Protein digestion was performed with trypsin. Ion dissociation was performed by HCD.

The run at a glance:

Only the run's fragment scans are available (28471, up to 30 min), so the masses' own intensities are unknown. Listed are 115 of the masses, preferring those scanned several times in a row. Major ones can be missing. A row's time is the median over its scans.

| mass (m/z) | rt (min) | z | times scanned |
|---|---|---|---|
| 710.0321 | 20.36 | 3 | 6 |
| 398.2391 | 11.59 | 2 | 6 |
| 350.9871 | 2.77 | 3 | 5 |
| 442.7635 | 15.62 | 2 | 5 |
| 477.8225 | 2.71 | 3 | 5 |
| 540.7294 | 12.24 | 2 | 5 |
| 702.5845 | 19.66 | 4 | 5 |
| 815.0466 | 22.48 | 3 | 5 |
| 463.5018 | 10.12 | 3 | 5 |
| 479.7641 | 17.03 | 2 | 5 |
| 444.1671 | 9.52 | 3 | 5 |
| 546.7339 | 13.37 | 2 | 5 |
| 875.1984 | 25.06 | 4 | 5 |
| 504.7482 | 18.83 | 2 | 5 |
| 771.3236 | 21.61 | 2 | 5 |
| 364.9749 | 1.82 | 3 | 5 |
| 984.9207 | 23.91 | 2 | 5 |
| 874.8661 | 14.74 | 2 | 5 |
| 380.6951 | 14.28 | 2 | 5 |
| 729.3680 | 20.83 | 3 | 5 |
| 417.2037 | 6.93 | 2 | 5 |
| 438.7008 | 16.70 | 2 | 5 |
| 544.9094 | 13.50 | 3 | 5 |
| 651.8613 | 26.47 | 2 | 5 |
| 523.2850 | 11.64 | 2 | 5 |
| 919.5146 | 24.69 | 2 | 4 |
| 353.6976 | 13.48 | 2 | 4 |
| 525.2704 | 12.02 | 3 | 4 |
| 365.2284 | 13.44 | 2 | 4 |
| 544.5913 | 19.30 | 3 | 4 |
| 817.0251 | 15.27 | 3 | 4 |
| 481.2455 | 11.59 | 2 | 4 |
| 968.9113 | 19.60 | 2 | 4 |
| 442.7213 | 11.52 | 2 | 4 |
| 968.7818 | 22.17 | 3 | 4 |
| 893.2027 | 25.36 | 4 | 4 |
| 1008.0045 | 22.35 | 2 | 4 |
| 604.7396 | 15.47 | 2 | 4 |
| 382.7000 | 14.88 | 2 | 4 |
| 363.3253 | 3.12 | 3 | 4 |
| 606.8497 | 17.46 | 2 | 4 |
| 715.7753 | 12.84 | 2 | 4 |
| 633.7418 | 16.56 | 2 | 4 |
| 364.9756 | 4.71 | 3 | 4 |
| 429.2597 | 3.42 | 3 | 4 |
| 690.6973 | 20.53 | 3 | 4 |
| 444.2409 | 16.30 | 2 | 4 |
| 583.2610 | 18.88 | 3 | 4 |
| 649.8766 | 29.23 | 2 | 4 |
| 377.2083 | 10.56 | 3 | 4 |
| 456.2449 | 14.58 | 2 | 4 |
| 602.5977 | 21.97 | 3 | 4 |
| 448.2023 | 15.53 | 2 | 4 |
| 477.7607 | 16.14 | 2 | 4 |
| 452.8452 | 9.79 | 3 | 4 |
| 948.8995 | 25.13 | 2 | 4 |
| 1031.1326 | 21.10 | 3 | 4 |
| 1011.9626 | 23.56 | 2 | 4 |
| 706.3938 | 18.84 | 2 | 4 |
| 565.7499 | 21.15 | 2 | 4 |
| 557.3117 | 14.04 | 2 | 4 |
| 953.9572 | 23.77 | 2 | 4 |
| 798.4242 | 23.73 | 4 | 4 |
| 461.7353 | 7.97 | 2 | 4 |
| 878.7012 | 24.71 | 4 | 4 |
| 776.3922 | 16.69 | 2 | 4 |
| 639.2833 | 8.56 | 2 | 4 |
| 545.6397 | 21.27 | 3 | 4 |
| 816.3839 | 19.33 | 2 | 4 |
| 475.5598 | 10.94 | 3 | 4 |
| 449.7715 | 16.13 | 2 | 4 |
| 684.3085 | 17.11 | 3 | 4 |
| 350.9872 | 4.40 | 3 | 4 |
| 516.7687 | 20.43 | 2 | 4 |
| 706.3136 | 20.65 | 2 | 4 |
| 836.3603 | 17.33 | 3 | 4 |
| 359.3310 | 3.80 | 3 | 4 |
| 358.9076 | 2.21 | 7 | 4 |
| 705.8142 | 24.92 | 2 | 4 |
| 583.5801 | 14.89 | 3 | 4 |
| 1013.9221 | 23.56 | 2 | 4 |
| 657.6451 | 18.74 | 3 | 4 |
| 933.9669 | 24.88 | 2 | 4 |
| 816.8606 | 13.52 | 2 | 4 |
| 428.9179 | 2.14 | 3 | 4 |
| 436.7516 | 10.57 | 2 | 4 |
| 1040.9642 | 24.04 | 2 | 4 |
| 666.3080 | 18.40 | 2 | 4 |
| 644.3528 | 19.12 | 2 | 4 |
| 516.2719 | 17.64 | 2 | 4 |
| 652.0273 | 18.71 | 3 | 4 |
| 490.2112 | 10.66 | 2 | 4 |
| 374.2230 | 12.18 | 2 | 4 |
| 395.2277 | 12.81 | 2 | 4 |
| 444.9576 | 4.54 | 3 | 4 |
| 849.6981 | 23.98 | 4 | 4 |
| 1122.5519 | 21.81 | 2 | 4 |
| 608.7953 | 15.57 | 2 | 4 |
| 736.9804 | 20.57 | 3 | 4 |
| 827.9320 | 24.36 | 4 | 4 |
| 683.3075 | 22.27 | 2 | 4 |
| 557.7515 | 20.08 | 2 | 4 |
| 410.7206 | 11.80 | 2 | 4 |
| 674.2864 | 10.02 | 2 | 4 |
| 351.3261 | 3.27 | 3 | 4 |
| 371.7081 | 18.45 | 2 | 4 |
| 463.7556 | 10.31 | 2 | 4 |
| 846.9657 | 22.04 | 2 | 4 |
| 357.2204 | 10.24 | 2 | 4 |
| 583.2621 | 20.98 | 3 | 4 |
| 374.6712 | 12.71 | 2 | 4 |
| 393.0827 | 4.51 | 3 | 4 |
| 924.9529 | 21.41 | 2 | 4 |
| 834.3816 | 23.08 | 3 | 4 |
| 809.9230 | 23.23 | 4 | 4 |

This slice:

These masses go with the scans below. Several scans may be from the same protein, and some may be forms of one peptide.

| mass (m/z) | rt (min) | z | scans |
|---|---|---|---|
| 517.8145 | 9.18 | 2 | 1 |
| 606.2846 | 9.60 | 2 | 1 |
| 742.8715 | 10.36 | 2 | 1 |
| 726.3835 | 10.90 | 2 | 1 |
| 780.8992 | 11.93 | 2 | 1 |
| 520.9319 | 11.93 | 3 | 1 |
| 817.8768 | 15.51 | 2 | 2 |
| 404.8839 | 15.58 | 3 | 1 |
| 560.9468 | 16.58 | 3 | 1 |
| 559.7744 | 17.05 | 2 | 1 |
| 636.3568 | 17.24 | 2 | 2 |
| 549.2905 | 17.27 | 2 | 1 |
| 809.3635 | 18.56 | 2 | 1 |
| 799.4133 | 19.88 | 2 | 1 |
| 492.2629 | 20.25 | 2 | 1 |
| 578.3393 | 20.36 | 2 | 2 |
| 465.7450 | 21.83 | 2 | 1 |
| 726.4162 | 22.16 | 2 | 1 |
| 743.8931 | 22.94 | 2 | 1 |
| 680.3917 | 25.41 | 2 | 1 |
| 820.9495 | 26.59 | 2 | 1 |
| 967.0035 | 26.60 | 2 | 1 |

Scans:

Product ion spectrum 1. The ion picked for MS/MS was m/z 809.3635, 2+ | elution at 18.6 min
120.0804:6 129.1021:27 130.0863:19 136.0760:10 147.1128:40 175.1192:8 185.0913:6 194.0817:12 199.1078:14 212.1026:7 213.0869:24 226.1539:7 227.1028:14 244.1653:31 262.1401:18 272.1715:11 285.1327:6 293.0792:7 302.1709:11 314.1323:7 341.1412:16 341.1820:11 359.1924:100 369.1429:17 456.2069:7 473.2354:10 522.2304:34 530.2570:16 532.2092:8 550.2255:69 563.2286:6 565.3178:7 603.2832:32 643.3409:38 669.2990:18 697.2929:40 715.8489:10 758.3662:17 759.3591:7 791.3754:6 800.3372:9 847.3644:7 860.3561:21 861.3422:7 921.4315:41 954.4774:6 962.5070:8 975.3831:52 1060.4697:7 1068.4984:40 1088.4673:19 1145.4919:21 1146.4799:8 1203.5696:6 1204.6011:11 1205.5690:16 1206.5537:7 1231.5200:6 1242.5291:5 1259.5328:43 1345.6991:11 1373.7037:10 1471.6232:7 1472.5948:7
Peak labels: 147.1128 = y1 +K; 262.1401 = y2 +D; 359.1924 = y3 +P; 473.2354 = y4 +N; 530.2570 = y5 +G; 643.3409 = y6 +L; 758.3662 = y7 +D; 921.4315 = y8 +Y; 1068.4984 = y9 +F; 1205.5690 = y10 +H; 603.2832 = y10^2; 550.2255 = b5; 697.2929 = b6 +F; 860.3561 = b7 +Y; 975.3831 = b8 +D; 1088.4673 = b9 +L; 1145.4919 = b10 +G; 1259.5328 = b11 +N; 1471.6232 = b13 +PD; 129.1021 = y1-H2O; 130.0863 = y1-NH3; 341.1820 = y3-H2O; 456.2069 = y4-NH3; 522.2304 = a5; 669.2990 = a6; 1060.4697 = a9; 185.0913 = int. PD-CO; 212.1026 = int. NP; 213.0869 = int. PD; 285.1327 = int. HF; 563.2286 = int. HFYD; 120.0804 = immonium F; 136.0760 = immonium Y
Peptide: [Gln->pyro-Glu]-QATEHFYDLGNPDK (99%)

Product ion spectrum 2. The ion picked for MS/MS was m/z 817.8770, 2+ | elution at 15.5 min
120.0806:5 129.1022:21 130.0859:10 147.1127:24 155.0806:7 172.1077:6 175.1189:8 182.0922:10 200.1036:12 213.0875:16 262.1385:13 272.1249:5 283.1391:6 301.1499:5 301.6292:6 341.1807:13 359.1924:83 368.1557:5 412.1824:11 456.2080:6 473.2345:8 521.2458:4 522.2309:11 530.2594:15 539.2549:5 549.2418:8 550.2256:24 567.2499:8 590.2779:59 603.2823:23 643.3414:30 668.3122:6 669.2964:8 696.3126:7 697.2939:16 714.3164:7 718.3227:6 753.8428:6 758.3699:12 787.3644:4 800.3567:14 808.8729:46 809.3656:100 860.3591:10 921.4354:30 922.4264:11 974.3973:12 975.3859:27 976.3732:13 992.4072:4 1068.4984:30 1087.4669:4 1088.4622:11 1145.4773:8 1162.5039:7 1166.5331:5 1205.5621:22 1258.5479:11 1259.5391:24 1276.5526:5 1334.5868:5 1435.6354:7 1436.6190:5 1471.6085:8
Against scan 1, this peptide measures about 17.03 Da heavier. The peaks in common include that scan's y4, y5, y6, y7, y8, y9, y10 and y10^2. Moved by the same mass: scan 1's b5 to 567.2499, b6 to 714.3164, b8 to 992.4072, b10 to 1162.5039, b11 to 1276.5526.
Peak labels: 147.1127 = y1 +K; 262.1385 = y2 +D; 359.1924 = y3 +P; 473.2345 = y4 +N; 530.2594 = y5 +G; 643.3414 = y6 +L; 758.3699 = y7 +D; 921.4354 = y8 +Y; 1068.4984 = y9 +F; 1205.5621 = y10 +H; 603.2823 = y10^2; 1334.5868 = y11 +E; 1435.6354 = y12 +T; 718.3227 = y12^2; 753.8428 = y13^2 +A; 200.1036 = b2 +QA; 301.1499 = b3 +T; 567.2499 = b5 +EH; 714.3164 = b6 +F; 992.4072 = b8 +YD; 1162.5039 = b10 +LG; 1276.5526 = b11 +N; 129.1022 = y1-H2O; 130.0859 = y1-NH3; 341.1807 = y3-H2O; 456.2080 = y4-NH3; 182.0922 = b2-H2O; 283.1391 = b3-H2O; 412.1824 = b4-H2O; 549.2418 = b5-H2O; 550.2256 = b5-NH3; 696.3126 = b6-H2O; 697.2939 = b6-NH3; 860.3591 = b7-NH3; 974.3973 = b8-H2O; 975.3859 = b8-NH3; 1087.4669 = b9-H2O; 1088.4622 = b9-NH3; 1145.4773 = b10-NH3; 1258.5479 = b11-H2O; 1259.5391 = b11-NH3; 1471.6085 = b13-NH3; 172.1077 = a2; 539.2549 = a5; 808.8729 = p-H2O^2; 809.3656 = p-NH3^2; 213.0875 = int. PD; 368.1557 = int. TEH; 120.0806 = immonium F
Peptide: QATEHFYDLGNPDK (99%)

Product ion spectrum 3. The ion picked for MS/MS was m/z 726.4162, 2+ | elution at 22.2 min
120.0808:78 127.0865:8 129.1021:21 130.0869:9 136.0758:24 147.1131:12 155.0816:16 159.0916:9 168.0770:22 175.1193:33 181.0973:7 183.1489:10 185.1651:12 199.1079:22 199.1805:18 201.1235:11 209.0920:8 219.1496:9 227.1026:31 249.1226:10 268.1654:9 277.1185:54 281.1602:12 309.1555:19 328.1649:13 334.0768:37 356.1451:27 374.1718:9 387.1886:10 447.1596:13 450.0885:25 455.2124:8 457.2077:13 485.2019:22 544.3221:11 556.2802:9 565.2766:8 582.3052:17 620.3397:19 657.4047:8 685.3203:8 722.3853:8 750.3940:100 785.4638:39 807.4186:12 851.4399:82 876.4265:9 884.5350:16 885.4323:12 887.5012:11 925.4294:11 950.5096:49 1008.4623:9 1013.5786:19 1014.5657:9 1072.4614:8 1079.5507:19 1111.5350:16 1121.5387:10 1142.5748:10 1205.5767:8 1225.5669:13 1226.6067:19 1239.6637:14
Peak labels: 175.1193 = y1 +R; 544.3221 = y5; 657.4047 = y6 +I; 785.4638 = y8 +GA; 884.5350 = y9 +V; 1013.5786 = y10 +E; 1239.6637 = y12 +PE; 620.3397 = y12^2; 185.1651 = a2
Peptide: LVPEEVGAIAQAVR (90%)

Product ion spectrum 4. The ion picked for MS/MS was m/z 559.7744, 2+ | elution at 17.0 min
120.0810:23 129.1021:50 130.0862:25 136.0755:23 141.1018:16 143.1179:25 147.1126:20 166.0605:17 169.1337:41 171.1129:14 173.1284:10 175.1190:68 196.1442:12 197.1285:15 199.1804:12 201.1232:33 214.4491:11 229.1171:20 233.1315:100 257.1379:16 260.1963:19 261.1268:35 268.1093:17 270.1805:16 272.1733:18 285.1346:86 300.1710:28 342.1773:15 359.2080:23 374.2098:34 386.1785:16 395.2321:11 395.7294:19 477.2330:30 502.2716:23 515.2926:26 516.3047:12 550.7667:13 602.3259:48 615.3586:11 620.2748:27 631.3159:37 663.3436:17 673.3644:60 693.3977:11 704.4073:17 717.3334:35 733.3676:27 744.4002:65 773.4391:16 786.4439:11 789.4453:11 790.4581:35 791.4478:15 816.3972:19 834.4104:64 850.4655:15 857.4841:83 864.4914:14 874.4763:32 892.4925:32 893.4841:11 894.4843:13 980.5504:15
Peak labels: 175.1190 = y1 +R; 620.2748 = y5; 733.3676 = y6 +L; 834.4104 = y7 +T; 285.1346 = b2 +FH; 386.1785 = b3 +T; 816.3972 = y7-H2O; 477.2330 = y8-H2O^2; 257.1379 = a2; 550.7667 = p-H2O^2; 120.0810 = immonium F
Peptide: FHTLWSGDR (98%)
Likely co-fragmented peptide: M[Oxidation]ILLEVNNR (2+, m/z 559.31): 261.1268 = b2; 374.2098 = b3; 502.2716 = y4; 631.3159 = y5; 744.4002 = y6; 857.4841 = y7

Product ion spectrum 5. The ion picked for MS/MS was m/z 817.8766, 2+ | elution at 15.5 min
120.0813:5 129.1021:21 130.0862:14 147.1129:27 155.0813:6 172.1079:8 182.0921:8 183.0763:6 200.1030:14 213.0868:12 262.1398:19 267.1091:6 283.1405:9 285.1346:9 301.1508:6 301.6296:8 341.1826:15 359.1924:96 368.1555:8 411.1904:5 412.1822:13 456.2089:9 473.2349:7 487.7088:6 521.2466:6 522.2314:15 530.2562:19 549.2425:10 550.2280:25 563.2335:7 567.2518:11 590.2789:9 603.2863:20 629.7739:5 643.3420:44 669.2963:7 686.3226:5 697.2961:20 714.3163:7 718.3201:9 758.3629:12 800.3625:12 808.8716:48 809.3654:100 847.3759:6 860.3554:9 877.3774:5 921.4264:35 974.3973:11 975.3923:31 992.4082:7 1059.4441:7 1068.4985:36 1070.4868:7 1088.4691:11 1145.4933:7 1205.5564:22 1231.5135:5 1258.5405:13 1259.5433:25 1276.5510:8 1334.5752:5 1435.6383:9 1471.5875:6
The same precursor as scan 2 and at about the same time. The peaks in common include that scan's y6, y7, y8, y9, y10, y10^2, y12 and y12^2.
Peak labels: 147.1129 = y1 +K; 262.1398 = y2 +D; 359.1924 = y3 +P; 473.2349 = y4 +N; 530.2562 = y5 +G; 643.3420 = y6 +L; 758.3629 = y7 +D; 921.4264 = y8 +Y; 1068.4985 = y9 +F; 1205.5564 = y10 +H; 603.2863 = y10^2; 1435.6383 = y12 +TE; 718.3201 = y12^2; 200.1030 = b2 +QA; 301.1508 = b3 +T; 567.2518 = b5 +EH; 714.3163 = b6 +F; 877.3774 = b7 +Y; 992.4082 = b8 +D; 1276.5510 = b11 +LGN; 129.1021 = y1-H2O; 130.0862 = y1-NH3; 341.1826 = y3-H2O; 456.2089 = y4-NH3; 182.0921 = b2-H2O; 183.0763 = b2-NH3; 283.1405 = b3-H2O; 412.1822 = b4-H2O; 549.2425 = b5-H2O; 550.2280 = b5-NH3; 697.2961 = b6-NH3; 860.3554 = b7-NH3; 974.3973 = b8-H2O; 975.3923 = b8-NH3; 487.7088 = b8-H2O^2; 1088.4691 = b9-NH3; 1145.4933 = b10-NH3; 1258.5405 = b11-H2O; 1259.5433 = b11-NH3; 629.7739 = b11-H2O^2; 172.1079 = a2; 686.3226 = a6; 808.8716 = p-H2O^2; 809.3654 = p-NH3^2; 213.0868 = int. PD; 267.1091 = int. EH; 285.1346 = int. HF; 368.1555 = int. TEH; 120.0813 = immonium F
Peptide: QATEHFYDLGNPDK (99%)

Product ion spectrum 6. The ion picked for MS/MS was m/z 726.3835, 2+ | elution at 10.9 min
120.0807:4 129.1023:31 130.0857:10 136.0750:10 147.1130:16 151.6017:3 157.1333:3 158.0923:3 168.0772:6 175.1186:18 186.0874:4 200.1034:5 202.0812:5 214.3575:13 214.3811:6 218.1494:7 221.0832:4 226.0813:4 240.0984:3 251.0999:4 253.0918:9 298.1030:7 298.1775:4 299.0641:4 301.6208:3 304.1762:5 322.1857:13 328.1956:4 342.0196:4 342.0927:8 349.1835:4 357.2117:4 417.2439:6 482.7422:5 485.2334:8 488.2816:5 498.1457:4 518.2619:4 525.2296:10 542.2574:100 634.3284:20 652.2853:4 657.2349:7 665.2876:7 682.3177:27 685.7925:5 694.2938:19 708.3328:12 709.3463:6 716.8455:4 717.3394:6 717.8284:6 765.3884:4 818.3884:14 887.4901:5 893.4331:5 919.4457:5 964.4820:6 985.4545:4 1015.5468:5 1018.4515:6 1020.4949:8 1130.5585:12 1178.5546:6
Peak labels: 147.1130 = y1 +K; 218.1494 = y2 +A; 417.2439 = y4 +AQ; 488.2816 = y5 +A; 887.4901 = y9; 1015.5468 = y10 +Q; 1130.5585 = y11 +D; 634.3284 = y12^2 +H; 322.1857 = b3 +ALH; 765.3884 = b7; 893.4331 = b8 +Q; 964.4820 = b9 +A; 482.7422 = b9^2; 518.2619 = b10^2 +A; 129.1023 = y1-H2O; 130.0857 = y1-NH3; 328.1956 = y3-H2O; 304.1762 = b3-H2O; 157.1333 = a2
Peptide: ALHDQSLQAAAQAK (99%)

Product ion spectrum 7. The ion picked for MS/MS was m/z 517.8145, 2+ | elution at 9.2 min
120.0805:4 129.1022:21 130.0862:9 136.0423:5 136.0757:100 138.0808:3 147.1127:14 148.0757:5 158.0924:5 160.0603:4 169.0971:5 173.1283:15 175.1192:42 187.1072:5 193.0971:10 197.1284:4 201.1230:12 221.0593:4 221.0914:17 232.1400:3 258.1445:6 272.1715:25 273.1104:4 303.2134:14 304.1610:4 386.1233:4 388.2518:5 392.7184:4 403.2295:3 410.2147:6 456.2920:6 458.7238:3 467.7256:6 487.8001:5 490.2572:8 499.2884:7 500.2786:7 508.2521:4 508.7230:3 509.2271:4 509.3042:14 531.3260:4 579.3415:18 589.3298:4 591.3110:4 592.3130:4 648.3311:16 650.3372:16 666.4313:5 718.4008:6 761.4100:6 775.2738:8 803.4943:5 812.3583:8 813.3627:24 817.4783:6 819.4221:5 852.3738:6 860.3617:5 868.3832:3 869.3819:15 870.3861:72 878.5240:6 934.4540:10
Peak labels: 175.1192 = y1 +R; 232.1400 = y2 +G; 579.3415 = y5 +PLH; 201.1230 = b2 +SL; 456.2920 = b4 +VR; 666.4313 = b6 +PL; 803.4943 = b7 +H; 158.0924 = y1-NH3; 718.4008 = y6-NH3; 817.4783 = y7-NH3; 173.1283 = a2; 509.3042 = p-NH3^2
Peptide: SLVRPLHGR (98%)

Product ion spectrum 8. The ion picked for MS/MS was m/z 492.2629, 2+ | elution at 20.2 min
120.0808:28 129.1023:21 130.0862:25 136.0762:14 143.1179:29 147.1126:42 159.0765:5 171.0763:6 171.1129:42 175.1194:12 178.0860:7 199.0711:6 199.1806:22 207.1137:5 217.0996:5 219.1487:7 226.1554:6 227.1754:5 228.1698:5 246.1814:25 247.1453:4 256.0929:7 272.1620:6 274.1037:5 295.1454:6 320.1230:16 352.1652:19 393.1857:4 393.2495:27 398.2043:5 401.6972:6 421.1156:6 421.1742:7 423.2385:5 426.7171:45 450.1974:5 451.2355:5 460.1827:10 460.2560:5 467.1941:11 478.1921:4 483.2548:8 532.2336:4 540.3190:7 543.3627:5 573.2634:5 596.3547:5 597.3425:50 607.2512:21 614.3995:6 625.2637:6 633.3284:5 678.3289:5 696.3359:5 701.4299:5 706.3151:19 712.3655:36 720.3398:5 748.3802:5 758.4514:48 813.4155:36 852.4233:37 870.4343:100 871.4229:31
Peak labels: 147.1126 = y1 +K; 246.1814 = y2 +V; 393.2495 = y3 +F; 540.3190 = y4 +F; 597.3425 = y5 +G; 712.3655 = y6 +D; 813.4155 = y7 +T; 870.4343 = y8 +G; 171.1129 = b2 +LG; 272.1620 = b3 +T; 129.1023 = y1-H2O; 130.0862 = y1-NH3; 228.1698 = y2-H2O; 398.2043 = y7-H2O^2; 852.4233 = y8-H2O; 426.7171 = y8-H2O^2; 573.2634 = b6-H2O; 720.3398 = b7-H2O; 143.1179 = a2; 483.2548 = p-H2O^2; 159.0765 = int. GT; 219.1487 = int. FV-CO; 247.1453 = int. FV; 256.0929 = int. GTD-H2O; 274.1037 = int. GTD; 295.1454 = int. FF; 320.1230 = int. DGF; 352.1652 = int. GFF; 421.1742 = int. TDGF; 451.2355 = int. GFFV; 467.1941 = int. DGFF; 120.0808 = immonium F
Peptide: LGTDGFFVK (99%)

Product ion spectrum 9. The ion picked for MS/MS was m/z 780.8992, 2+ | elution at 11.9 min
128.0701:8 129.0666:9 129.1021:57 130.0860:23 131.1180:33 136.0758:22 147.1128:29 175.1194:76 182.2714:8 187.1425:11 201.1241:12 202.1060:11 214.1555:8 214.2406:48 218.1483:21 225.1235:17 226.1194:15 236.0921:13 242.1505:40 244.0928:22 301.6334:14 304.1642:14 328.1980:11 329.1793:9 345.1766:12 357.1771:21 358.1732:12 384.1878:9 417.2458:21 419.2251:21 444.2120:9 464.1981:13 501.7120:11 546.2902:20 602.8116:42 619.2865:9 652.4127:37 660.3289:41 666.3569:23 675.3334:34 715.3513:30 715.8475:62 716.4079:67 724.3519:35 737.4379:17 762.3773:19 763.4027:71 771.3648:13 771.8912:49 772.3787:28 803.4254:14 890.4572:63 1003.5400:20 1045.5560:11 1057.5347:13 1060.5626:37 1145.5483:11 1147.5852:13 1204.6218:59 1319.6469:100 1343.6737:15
Peak labels: 175.1194 = y1 +R; 304.1642 = y2 +E; 417.2458 = y3 +I; 546.2902 = y4 +E; 675.3334 = y5 +E; 803.4254 = y6 +K; 890.4572 = y7 +S; 1003.5400 = y8 +L; 1060.5626 = y9 +G; 1147.5852 = y10 +S; 1204.6218 = y11 +G; 602.8116 = y11^2; 1319.6469 = y12 +D; 660.3289 = y12^2; 724.3519 = y13^2 +Q; 242.1505 = b2 +IQ; 357.1771 = b3 +D; 715.3513 = y13-H2O^2; 715.8475 = y13-NH3^2; 225.1235 = b2-NH3; 214.1555 = a2; 329.1793 = a3; 771.8912 = p-H2O^2; 772.3787 = p-NH3^2; 201.1241 = int. LS; 244.0928 = int. QD; 345.1766 = int. SKE
Peptide: IQDGSGLSKEEIER (99%)

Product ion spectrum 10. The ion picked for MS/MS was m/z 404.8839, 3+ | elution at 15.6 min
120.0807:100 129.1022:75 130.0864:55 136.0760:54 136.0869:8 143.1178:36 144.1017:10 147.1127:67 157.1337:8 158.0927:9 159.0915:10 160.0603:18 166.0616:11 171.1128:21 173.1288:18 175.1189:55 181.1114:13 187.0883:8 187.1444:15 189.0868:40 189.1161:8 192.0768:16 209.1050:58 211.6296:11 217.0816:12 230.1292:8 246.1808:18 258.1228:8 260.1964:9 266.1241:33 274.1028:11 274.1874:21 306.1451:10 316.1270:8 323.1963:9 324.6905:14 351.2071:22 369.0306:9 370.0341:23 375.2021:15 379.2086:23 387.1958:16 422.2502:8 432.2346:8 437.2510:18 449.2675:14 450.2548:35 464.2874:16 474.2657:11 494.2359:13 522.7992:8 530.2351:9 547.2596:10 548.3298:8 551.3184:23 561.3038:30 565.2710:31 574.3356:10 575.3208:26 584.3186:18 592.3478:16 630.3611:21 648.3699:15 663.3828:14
Peak labels: 147.1127 = y1 +K; 246.1808 = y2 +V; 551.3184 = y5 +TGF; 648.3699 = y6 +P; 324.6905 = y6^2; 474.2657 = y9^2 +LAD; 209.1050 = b2 +AH; 266.1241 = b3 +G; 379.2086 = b4 +L; 565.2710 = b6 +AD; 129.1022 = y1-H2O; 130.0864 = y1-NH3; 630.3611 = y6-H2O; 432.2346 = b5-H2O; 547.2596 = b6-H2O; 181.1114 = a2; 306.1451 = int. TGF; 120.0807 = immonium F
Peptide: AHGLADPTGFVK (99%)

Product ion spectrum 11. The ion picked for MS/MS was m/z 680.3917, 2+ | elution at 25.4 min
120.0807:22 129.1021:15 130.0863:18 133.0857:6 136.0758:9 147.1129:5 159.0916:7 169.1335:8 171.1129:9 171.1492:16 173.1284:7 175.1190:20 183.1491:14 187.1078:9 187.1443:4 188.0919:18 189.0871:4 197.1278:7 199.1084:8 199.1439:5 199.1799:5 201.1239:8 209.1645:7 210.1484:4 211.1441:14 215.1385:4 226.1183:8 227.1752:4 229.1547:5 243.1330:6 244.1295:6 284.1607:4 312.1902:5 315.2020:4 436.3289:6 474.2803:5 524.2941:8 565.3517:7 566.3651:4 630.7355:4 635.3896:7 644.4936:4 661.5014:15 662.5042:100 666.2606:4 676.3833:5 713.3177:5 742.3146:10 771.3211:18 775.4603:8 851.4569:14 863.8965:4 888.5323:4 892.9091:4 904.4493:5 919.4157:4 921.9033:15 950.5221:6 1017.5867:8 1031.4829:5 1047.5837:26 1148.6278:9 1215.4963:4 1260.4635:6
Peak labels: 147.1129 = y1 +K; 676.3833 = y6; 775.4603 = y7 +V; 888.5323 = y8 +I; 1017.5867 = y9 +E; 187.1078 = b2 +VS; 244.1295 = b3 +G; 129.1021 = y1-H2O; 130.0863 = y1-NH3; 226.1183 = b3-H2O
Peptide: VSGVEIVLESVTK (90%)

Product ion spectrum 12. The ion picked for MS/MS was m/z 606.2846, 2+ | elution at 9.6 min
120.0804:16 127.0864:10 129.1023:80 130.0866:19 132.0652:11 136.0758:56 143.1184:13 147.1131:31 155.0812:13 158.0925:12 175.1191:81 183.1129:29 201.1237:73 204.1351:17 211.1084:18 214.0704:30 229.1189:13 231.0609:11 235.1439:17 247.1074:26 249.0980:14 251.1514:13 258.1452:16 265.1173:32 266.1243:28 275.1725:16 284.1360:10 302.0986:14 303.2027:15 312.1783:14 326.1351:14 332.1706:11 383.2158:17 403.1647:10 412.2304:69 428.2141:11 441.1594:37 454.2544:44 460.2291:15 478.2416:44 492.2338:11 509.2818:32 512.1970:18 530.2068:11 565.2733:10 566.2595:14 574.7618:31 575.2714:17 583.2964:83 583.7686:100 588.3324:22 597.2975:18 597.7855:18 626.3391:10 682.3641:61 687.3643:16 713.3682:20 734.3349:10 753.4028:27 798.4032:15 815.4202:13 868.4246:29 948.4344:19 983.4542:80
Peak labels: 175.1191 = y1 +R; 312.1783 = y2 +H; 383.2158 = y3 +A; 454.2544 = y4 +A; 583.2964 = y5 +E; 682.3641 = y6 +V; 753.4028 = y7 +A; 868.4246 = y8 +D; 983.4542 = y9 +D; 492.2338 = y9^2; 229.1189 = b2 +EV; 530.2068 = b5 +DDA; 158.0925 = y1-NH3; 211.1084 = b2-H2O; 326.1351 = b3-H2O; 441.1594 = b4-H2O; 512.1970 = b5-H2O; 201.1237 = a2; 302.0986 = int. DDA
Peptide: EVDDAVEAAHR (99%)

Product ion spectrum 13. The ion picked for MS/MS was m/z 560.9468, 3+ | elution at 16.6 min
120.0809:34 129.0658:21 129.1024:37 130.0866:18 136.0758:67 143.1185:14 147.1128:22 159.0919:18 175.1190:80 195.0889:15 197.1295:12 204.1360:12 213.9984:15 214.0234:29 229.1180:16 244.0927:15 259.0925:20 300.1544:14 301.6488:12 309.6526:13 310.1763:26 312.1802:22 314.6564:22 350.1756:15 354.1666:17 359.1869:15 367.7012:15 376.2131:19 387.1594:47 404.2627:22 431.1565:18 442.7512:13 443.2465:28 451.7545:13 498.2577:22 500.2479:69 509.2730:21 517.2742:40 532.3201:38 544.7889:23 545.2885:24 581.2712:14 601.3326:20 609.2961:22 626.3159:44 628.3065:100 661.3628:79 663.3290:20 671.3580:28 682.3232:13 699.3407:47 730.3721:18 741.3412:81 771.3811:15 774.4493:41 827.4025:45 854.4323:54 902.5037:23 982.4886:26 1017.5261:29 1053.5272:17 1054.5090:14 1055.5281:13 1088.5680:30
Peak labels: 175.1190 = y1 +R; 312.1802 = y2 +H; 498.2577 = y3 +W; 626.3159 = y4 +Q; 741.3412 = y5 +D; 854.4323 = y6 +I; 982.4886 = y7 +Q; 1053.5272 = y8 +A; 387.1594 = b3 +RDD; 500.2479 = b4 +L; 628.3065 = b5 +Q; 314.6564 = b5^2; 699.3407 = b6 +A; 350.1756 = b6^2; 827.4025 = b7 +Q; 1055.5281 = b9 +ID; 609.2961 = y4-NH3; 682.3232 = b6-NH3; 229.1180 = int. DL; 244.0927 = int. DQ; 159.0919 = immonium W
Peptide: RDDLQAQIDQWHR (99%)

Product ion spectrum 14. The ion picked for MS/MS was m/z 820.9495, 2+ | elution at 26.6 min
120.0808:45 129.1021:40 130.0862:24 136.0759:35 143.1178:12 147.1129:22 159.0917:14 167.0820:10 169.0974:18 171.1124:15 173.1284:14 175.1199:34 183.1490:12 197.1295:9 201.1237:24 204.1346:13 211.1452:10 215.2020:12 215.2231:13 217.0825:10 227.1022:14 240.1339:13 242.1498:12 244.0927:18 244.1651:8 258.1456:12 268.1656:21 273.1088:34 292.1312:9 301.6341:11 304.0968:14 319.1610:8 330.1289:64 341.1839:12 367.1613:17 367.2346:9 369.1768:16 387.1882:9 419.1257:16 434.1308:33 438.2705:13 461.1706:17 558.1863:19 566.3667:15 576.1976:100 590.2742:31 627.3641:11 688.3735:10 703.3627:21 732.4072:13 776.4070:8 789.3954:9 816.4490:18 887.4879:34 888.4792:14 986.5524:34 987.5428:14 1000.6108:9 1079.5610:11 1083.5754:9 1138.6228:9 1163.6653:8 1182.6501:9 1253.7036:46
Peak labels: 147.1129 = y1 +K; 204.1346 = y2 +G; 319.1610 = y3 +D; 590.2742 = y6 +GDV; 703.3627 = y7 +L; 816.4490 = y8 +L; 887.4879 = y9 +A; 986.5524 = y10 +V; 1253.7036 = y13 +PAV; 627.3641 = y13^2; 171.1124 = b2 +LG; 258.1456 = b3 +S; 387.1882 = b4 +E; 129.1021 = y1-H2O; 130.0862 = y1-NH3; 240.1339 = b3-H2O; 369.1768 = b4-H2O; 143.1178 = a2; 268.1656 = int. PAV; 330.1289 = int. DVD; 367.2346 = int. PAVV; 438.2705 = int. PAVVA
Peptide: LGSEPAVVALLGDVDGK selected as M+1 (99%)

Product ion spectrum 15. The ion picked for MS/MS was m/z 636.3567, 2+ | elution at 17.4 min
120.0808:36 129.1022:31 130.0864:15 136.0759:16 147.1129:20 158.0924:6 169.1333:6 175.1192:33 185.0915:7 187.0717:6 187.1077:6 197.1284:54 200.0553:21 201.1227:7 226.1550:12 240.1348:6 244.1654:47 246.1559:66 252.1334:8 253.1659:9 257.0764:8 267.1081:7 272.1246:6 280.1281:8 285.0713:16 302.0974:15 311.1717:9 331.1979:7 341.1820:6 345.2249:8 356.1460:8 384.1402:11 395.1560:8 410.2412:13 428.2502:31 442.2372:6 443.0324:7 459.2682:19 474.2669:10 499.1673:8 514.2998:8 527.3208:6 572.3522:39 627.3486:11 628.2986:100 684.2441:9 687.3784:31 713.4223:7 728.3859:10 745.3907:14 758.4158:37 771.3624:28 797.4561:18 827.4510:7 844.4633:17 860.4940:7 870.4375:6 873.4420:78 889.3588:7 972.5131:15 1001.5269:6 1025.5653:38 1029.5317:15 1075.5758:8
Peak labels: 175.1192 = y1 +R; 246.1559 = y2 +A; 474.2669 = y4 +ID; 1001.5269 = y9; 797.4561 = b7; 1025.5653 = b9 +ID; 158.0924 = y1-NH3; 253.1659 = b2-NH3; 627.3486 = p-NH3^2
Peptide: IRVEIADIDAR selected as M+1 (50%) or something unlisted (50%)

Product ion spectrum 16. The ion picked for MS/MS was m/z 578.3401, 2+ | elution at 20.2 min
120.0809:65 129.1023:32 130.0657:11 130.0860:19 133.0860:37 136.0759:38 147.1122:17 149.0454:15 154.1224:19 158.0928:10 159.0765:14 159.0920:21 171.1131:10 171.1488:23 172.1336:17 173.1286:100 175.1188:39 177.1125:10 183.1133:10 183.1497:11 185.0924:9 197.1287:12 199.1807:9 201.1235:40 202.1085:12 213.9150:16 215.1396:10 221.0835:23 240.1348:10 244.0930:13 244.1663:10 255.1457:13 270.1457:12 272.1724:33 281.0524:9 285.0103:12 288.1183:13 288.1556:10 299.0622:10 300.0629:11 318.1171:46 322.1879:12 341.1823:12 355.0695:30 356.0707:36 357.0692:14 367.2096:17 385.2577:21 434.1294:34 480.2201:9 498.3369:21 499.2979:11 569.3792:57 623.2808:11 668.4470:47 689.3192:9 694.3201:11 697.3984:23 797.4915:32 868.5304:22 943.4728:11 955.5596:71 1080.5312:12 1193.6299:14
Peak labels: 175.1188 = y1 +R; 272.1724 = y2 +P; 385.2577 = y3 +I; 498.3369 = y4 +I; 569.3792 = y5 +A; 668.4470 = y6 +V; 797.4915 = y7 +E; 868.5304 = y8 +A; 955.5596 = y9 +S; 201.1235 = b2 +SL; 288.1556 = b3 +S; 158.0928 = y1-NH3; 255.1457 = y2-NH3; 183.1133 = b2-H2O; 270.1457 = b3-H2O; 341.1823 = b4-H2O; 173.1286 = a2; 288.1183 = int. SAE
Peptide: SLSAEVAIIPR (99%)

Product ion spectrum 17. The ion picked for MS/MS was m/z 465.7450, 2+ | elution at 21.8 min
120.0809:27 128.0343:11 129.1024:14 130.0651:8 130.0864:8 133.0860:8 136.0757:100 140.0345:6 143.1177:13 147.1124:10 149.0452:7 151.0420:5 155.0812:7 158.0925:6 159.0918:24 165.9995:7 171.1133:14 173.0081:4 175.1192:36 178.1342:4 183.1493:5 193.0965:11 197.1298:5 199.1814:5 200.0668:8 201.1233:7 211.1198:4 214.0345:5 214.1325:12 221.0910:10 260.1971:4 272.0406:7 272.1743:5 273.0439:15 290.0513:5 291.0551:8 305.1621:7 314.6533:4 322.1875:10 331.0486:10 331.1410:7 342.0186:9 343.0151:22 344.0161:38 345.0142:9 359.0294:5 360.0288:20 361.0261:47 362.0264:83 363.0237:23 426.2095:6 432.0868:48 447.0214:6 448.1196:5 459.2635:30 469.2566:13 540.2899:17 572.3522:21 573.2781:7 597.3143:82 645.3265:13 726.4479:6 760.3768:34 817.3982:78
Peak labels: 175.1192 = y1 +R; 322.1875 = y2 +F; 469.2566 = y3 +F; 540.2899 = y4 +A; 597.3143 = y5 +G; 760.3768 = y6 +Y; 817.3982 = y7 +G; 171.1133 = b2 +LG; 158.0925 = y1-NH3; 305.1621 = y2-NH3; 143.1177 = a2; 120.0809 = immonium F; 136.0757 = immonium Y
Peptide: LGYGAFFR (99%)

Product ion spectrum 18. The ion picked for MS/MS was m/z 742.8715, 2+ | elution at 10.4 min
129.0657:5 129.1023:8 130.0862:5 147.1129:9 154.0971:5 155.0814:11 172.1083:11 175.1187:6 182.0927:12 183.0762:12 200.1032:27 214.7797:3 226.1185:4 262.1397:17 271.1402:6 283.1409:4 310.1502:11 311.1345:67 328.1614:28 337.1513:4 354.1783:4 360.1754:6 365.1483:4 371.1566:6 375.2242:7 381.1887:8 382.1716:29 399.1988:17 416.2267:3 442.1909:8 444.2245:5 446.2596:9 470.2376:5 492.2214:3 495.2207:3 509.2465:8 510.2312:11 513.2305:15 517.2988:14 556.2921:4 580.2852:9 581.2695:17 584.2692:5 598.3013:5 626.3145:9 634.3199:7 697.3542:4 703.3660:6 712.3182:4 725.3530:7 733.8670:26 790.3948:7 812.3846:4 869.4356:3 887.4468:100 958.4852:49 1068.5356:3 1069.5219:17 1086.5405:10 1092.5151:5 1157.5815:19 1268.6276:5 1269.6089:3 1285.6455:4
Peak labels: 147.1129 = y1 +K; 262.1397 = y2 +D; 375.2242 = y3 +I; 446.2596 = y4 +A; 517.2988 = y5 +A; 703.3660 = y7 +GE; 790.3948 = y8 +S; 887.4468 = y9 +P; 444.2245 = y9^2; 958.4852 = y10 +A; 1086.5405 = y11 +Q; 1157.5815 = y12 +A; 1285.6455 = y13 +Q; 200.1032 = b2 +QA; 328.1614 = b3 +Q; 399.1988 = b4 +A; 129.1023 = y1-H2O; 130.0862 = y1-NH3; 869.4356 = y9-H2O; 1068.5356 = y11-H2O; 1069.5219 = y11-NH3; 634.3199 = y13-H2O^2; 182.0927 = b2-H2O; 183.0762 = b2-NH3; 310.1502 = b3-H2O; 311.1345 = b3-NH3; 381.1887 = b4-H2O; 382.1716 = b4-NH3; 509.2465 = b5-H2O; 510.2312 = b5-NH3; 580.2852 = b6-H2O; 581.2695 = b6-NH3; 1092.5151 = b12-H2O; 172.1083 = a2; 733.8670 = p-H2O^2; 271.1402 = int. AQA; 371.1566 = int. PSGE; 442.1909 = int. PSGEA; 513.2305 = int. PSGEAA
Peptide: QAQAQAPSGEAAIDK (99%)

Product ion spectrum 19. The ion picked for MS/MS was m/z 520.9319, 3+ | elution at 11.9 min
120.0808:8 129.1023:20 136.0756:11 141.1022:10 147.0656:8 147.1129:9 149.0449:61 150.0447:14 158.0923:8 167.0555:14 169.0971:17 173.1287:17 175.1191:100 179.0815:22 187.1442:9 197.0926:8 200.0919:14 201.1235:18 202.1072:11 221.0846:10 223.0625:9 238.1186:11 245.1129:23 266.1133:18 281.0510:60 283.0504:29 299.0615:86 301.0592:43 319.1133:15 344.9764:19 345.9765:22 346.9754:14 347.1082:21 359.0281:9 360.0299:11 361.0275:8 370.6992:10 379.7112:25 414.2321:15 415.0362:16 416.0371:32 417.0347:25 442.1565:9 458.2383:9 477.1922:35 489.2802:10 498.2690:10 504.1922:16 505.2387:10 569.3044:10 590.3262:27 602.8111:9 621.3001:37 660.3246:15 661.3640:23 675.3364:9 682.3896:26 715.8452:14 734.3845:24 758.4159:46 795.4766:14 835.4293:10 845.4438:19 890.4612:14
Same neutral mass as scan 9, at another charge and at about the same time. Recurring here: scan 9's y1, y5, y7, y11^2 and y12^2.
Peak labels: 175.1191 = y1 +R; 675.3364 = y5; 890.4612 = y7 +SK; 602.8111 = y11^2; 660.3246 = y12^2 +D; 158.0923 = y1-NH3; 715.8452 = y13-NH3^2
Peptide: IQDGSGLSKEEIER (90%)

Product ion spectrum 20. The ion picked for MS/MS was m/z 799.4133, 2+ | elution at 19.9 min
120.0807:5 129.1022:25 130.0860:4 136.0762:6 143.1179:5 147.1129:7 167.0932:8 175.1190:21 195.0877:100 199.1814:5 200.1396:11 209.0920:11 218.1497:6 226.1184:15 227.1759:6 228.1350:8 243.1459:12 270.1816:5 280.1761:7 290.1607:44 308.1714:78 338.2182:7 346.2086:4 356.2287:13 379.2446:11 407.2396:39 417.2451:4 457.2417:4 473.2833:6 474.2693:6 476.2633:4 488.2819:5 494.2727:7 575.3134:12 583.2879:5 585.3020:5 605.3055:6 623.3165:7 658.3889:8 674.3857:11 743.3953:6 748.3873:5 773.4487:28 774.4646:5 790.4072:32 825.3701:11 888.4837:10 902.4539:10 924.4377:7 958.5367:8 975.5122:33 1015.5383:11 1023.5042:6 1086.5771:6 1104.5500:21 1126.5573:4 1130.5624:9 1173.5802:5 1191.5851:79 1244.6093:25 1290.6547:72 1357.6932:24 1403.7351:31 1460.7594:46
Peak labels: 175.1190 = y1 +R; 417.2451 = y3 +LE; 488.2819 = y4 +A; 575.3134 = y5 +S; 674.3857 = y6 +V; 773.4487 = y7 +V; 888.4837 = y8 +D; 975.5122 = y9 +S; 1104.5500 = y10 +E; 1191.5851 = y11 +S; 1290.6547 = y12 +V; 1403.7351 = y13 +I; 1460.7594 = y14 +G; 195.0877 = b2 +HG; 308.1714 = b3 +I; 407.2396 = b4 +V; 494.2727 = b5 +S; 623.3165 = b6 +E; 825.3701 = b8 +SD; 924.4377 = b9 +V; 1023.5042 = b10 +V; 1173.5802 = y11-H2O; 290.1607 = b3-H2O; 476.2633 = b5-H2O; 605.3055 = b6-H2O; 167.0932 = a2; 280.1761 = a3; 379.2446 = a4; 790.4072 = p-H2O^2; 270.1816 = int. GIV
Peptide: HGIVSESDVVSALER (99%)

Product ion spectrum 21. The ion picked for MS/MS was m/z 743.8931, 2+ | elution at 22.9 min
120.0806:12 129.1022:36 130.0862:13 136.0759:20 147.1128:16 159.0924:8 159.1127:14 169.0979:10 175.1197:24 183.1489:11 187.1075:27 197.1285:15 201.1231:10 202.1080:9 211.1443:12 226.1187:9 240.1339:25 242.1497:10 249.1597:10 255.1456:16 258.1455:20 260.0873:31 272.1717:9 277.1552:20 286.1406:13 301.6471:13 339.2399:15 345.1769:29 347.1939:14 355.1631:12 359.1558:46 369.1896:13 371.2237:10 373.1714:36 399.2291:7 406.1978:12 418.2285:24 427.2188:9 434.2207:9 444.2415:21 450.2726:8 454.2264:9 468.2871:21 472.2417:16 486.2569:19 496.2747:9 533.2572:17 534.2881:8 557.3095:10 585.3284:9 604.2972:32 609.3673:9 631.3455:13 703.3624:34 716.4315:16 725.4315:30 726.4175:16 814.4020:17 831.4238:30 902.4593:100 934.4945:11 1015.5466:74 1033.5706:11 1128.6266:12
Peak labels: 147.1128 = y1 +K; 347.1939 = y3 +AE; 418.2285 = y4 +A; 533.2572 = y5 +D; 604.2972 = y6 +A; 703.3624 = y7 +V; 831.4238 = y8 +Q; 902.4593 = y9 +A; 1015.5466 = y10 +L; 1128.6266 = y11 +I; 187.1075 = b2 +VS; 359.1558 = b4 +GD; 472.2417 = b5 +I; 585.3284 = b6 +L; 129.1022 = y1-H2O; 130.0862 = y1-NH3; 258.1455 = y2-H2O; 814.4020 = y8-NH3; 169.0979 = b2-H2O; 226.1187 = b3-H2O; 454.2264 = b5-H2O; 159.1127 = a2; 260.0873 = int. SGD; 286.1406 = int. GDI; 373.1714 = int. SGDI
Peptide: VSGDILAQVADAAEK (99%)

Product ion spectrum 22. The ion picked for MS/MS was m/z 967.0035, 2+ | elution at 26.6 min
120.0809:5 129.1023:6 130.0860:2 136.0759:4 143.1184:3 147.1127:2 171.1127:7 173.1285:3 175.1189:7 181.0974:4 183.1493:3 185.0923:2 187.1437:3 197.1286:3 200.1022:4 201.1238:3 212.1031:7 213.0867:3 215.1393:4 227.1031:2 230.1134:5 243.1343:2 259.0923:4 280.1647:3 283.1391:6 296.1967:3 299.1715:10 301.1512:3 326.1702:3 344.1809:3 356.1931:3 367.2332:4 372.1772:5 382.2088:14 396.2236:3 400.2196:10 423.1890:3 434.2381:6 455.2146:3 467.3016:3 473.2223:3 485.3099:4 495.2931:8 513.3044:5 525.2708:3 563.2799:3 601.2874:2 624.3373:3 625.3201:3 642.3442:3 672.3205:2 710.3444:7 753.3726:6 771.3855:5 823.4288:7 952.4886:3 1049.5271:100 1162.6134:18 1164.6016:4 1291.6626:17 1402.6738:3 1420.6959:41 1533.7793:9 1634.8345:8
Peak labels: 175.1189 = y1 +R; 434.2381 = y4 +SAT; 563.2799 = y5 +E; 710.3444 = y6 +F; 823.4288 = y7 +L; 1049.5271 = y9 +PE; 525.2708 = y9^2; 1162.6134 = y10 +I; 1291.6626 = y11 +E; 1420.6959 = y12 +E; 1533.7793 = y13 +I; 1634.8345 = y14 +T; 171.1127 = b2 +VA; 299.1715 = b3 +Q; 400.2196 = b4 +T; 513.3044 = b5 +I; 642.3442 = b6 +E; 771.3855 = b7 +E; 1402.6738 = y12-H2O; 382.2088 = b4-H2O; 495.2931 = b5-H2O; 624.3373 = b6-H2O; 625.3201 = b6-NH3; 753.3726 = b7-H2O; 143.1184 = a2; 485.3099 = a5; 187.1437 = int. TI-CO; 197.1286 = int. TI-H2O; 200.1022 = int. AQ; 212.1031 = int. QT-H2O; 215.1393 = int. TI; 227.1031 = int. PE; 230.1134 = int. QT; 243.1343 = int. IE; 259.0923 = int. EE; 283.1391 = int. AQT-H2O; 301.1512 = int. AQT; 326.1702 = int. TIE-H2O; 344.1809 = int. TIE; 372.1772 = int. IEE; 473.2223 = int. TIEE; 120.0809 = immonium F
Peptide: VAQTIEEIPELFESATR (99%)

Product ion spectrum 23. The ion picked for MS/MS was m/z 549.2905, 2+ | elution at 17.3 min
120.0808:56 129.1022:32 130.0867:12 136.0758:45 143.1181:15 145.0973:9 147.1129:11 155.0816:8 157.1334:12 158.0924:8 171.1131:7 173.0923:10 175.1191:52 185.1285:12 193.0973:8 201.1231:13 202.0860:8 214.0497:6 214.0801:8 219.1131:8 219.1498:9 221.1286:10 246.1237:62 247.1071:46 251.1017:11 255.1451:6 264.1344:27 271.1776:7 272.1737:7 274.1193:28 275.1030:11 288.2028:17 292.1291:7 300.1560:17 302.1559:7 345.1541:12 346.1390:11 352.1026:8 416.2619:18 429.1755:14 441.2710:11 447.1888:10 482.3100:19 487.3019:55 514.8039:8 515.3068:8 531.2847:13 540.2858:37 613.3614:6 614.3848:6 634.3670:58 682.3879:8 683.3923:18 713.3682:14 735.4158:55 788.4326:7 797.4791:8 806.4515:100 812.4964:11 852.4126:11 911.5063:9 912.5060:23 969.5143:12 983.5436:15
Peak labels: 175.1191 = y1 +R; 288.2028 = y2 +I; 416.2619 = y3 +Q; 487.3019 = y4 +A; 634.3670 = y5 +F; 735.4158 = y6 +T; 806.4515 = y7 +A; 969.5143 = y8 +Y; 292.1291 = b2 +QY; 158.0924 = y1-NH3; 271.1776 = y2-NH3; 274.1193 = b2-H2O; 275.1030 = b2-NH3; 345.1541 = b3-H2O; 346.1390 = b3-NH3; 447.1888 = b4-NH3; 264.1344 = a2; 540.2858 = p-H2O^2; 145.0973 = int. AT-CO; 155.0816 = int. AT-H2O; 173.0923 = int. AT; 219.1131 = int. FA; 120.0808 = immonium F; 136.0758 = immonium Y
Peptide: QYATFAQIR (99%)

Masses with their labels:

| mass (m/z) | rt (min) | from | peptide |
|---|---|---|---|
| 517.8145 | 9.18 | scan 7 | SLVRPLHGR |
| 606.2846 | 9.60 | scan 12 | EVDDAVEAAHR |
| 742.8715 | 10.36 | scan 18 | QAQAQAPSGEAAIDK |
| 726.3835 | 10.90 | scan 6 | ALHDQSLQAAAQAK |
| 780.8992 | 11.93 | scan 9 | IQDGSGLSKEEIER |
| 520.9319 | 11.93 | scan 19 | IQDGSGLSKEEIER |
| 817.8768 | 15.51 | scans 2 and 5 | QATEHFYDLGNPDK |
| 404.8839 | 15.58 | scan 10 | AHGLADPTGFVK |
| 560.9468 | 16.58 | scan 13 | RDDLQAQIDQWHR |
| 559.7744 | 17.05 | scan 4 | FHTLWSGDR |
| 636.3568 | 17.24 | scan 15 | IRVEIADIDAR selected as M+1 (uncertain) |
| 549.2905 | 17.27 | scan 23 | QYATFAQIR |
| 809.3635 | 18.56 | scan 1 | [Gln->pyro-Glu]-QATEHFYDLGNPDK |
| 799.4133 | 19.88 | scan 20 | HGIVSESDVVSALER |
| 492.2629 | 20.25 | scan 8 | LGTDGFFVK |
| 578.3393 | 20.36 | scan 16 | SLSAEVAIIPR |
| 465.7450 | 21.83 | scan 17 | LGYGAFFR |
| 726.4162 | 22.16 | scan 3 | LVPEEVGAIAQAVR |
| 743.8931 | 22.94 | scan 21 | VSGDILAQVADAAEK |
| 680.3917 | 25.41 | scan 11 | VSGVEIVLESVTK |
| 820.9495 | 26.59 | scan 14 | LGSEPAVVALLGDVDGK selected as M+1 |
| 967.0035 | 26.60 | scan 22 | VAQTIEEIPELFESATR |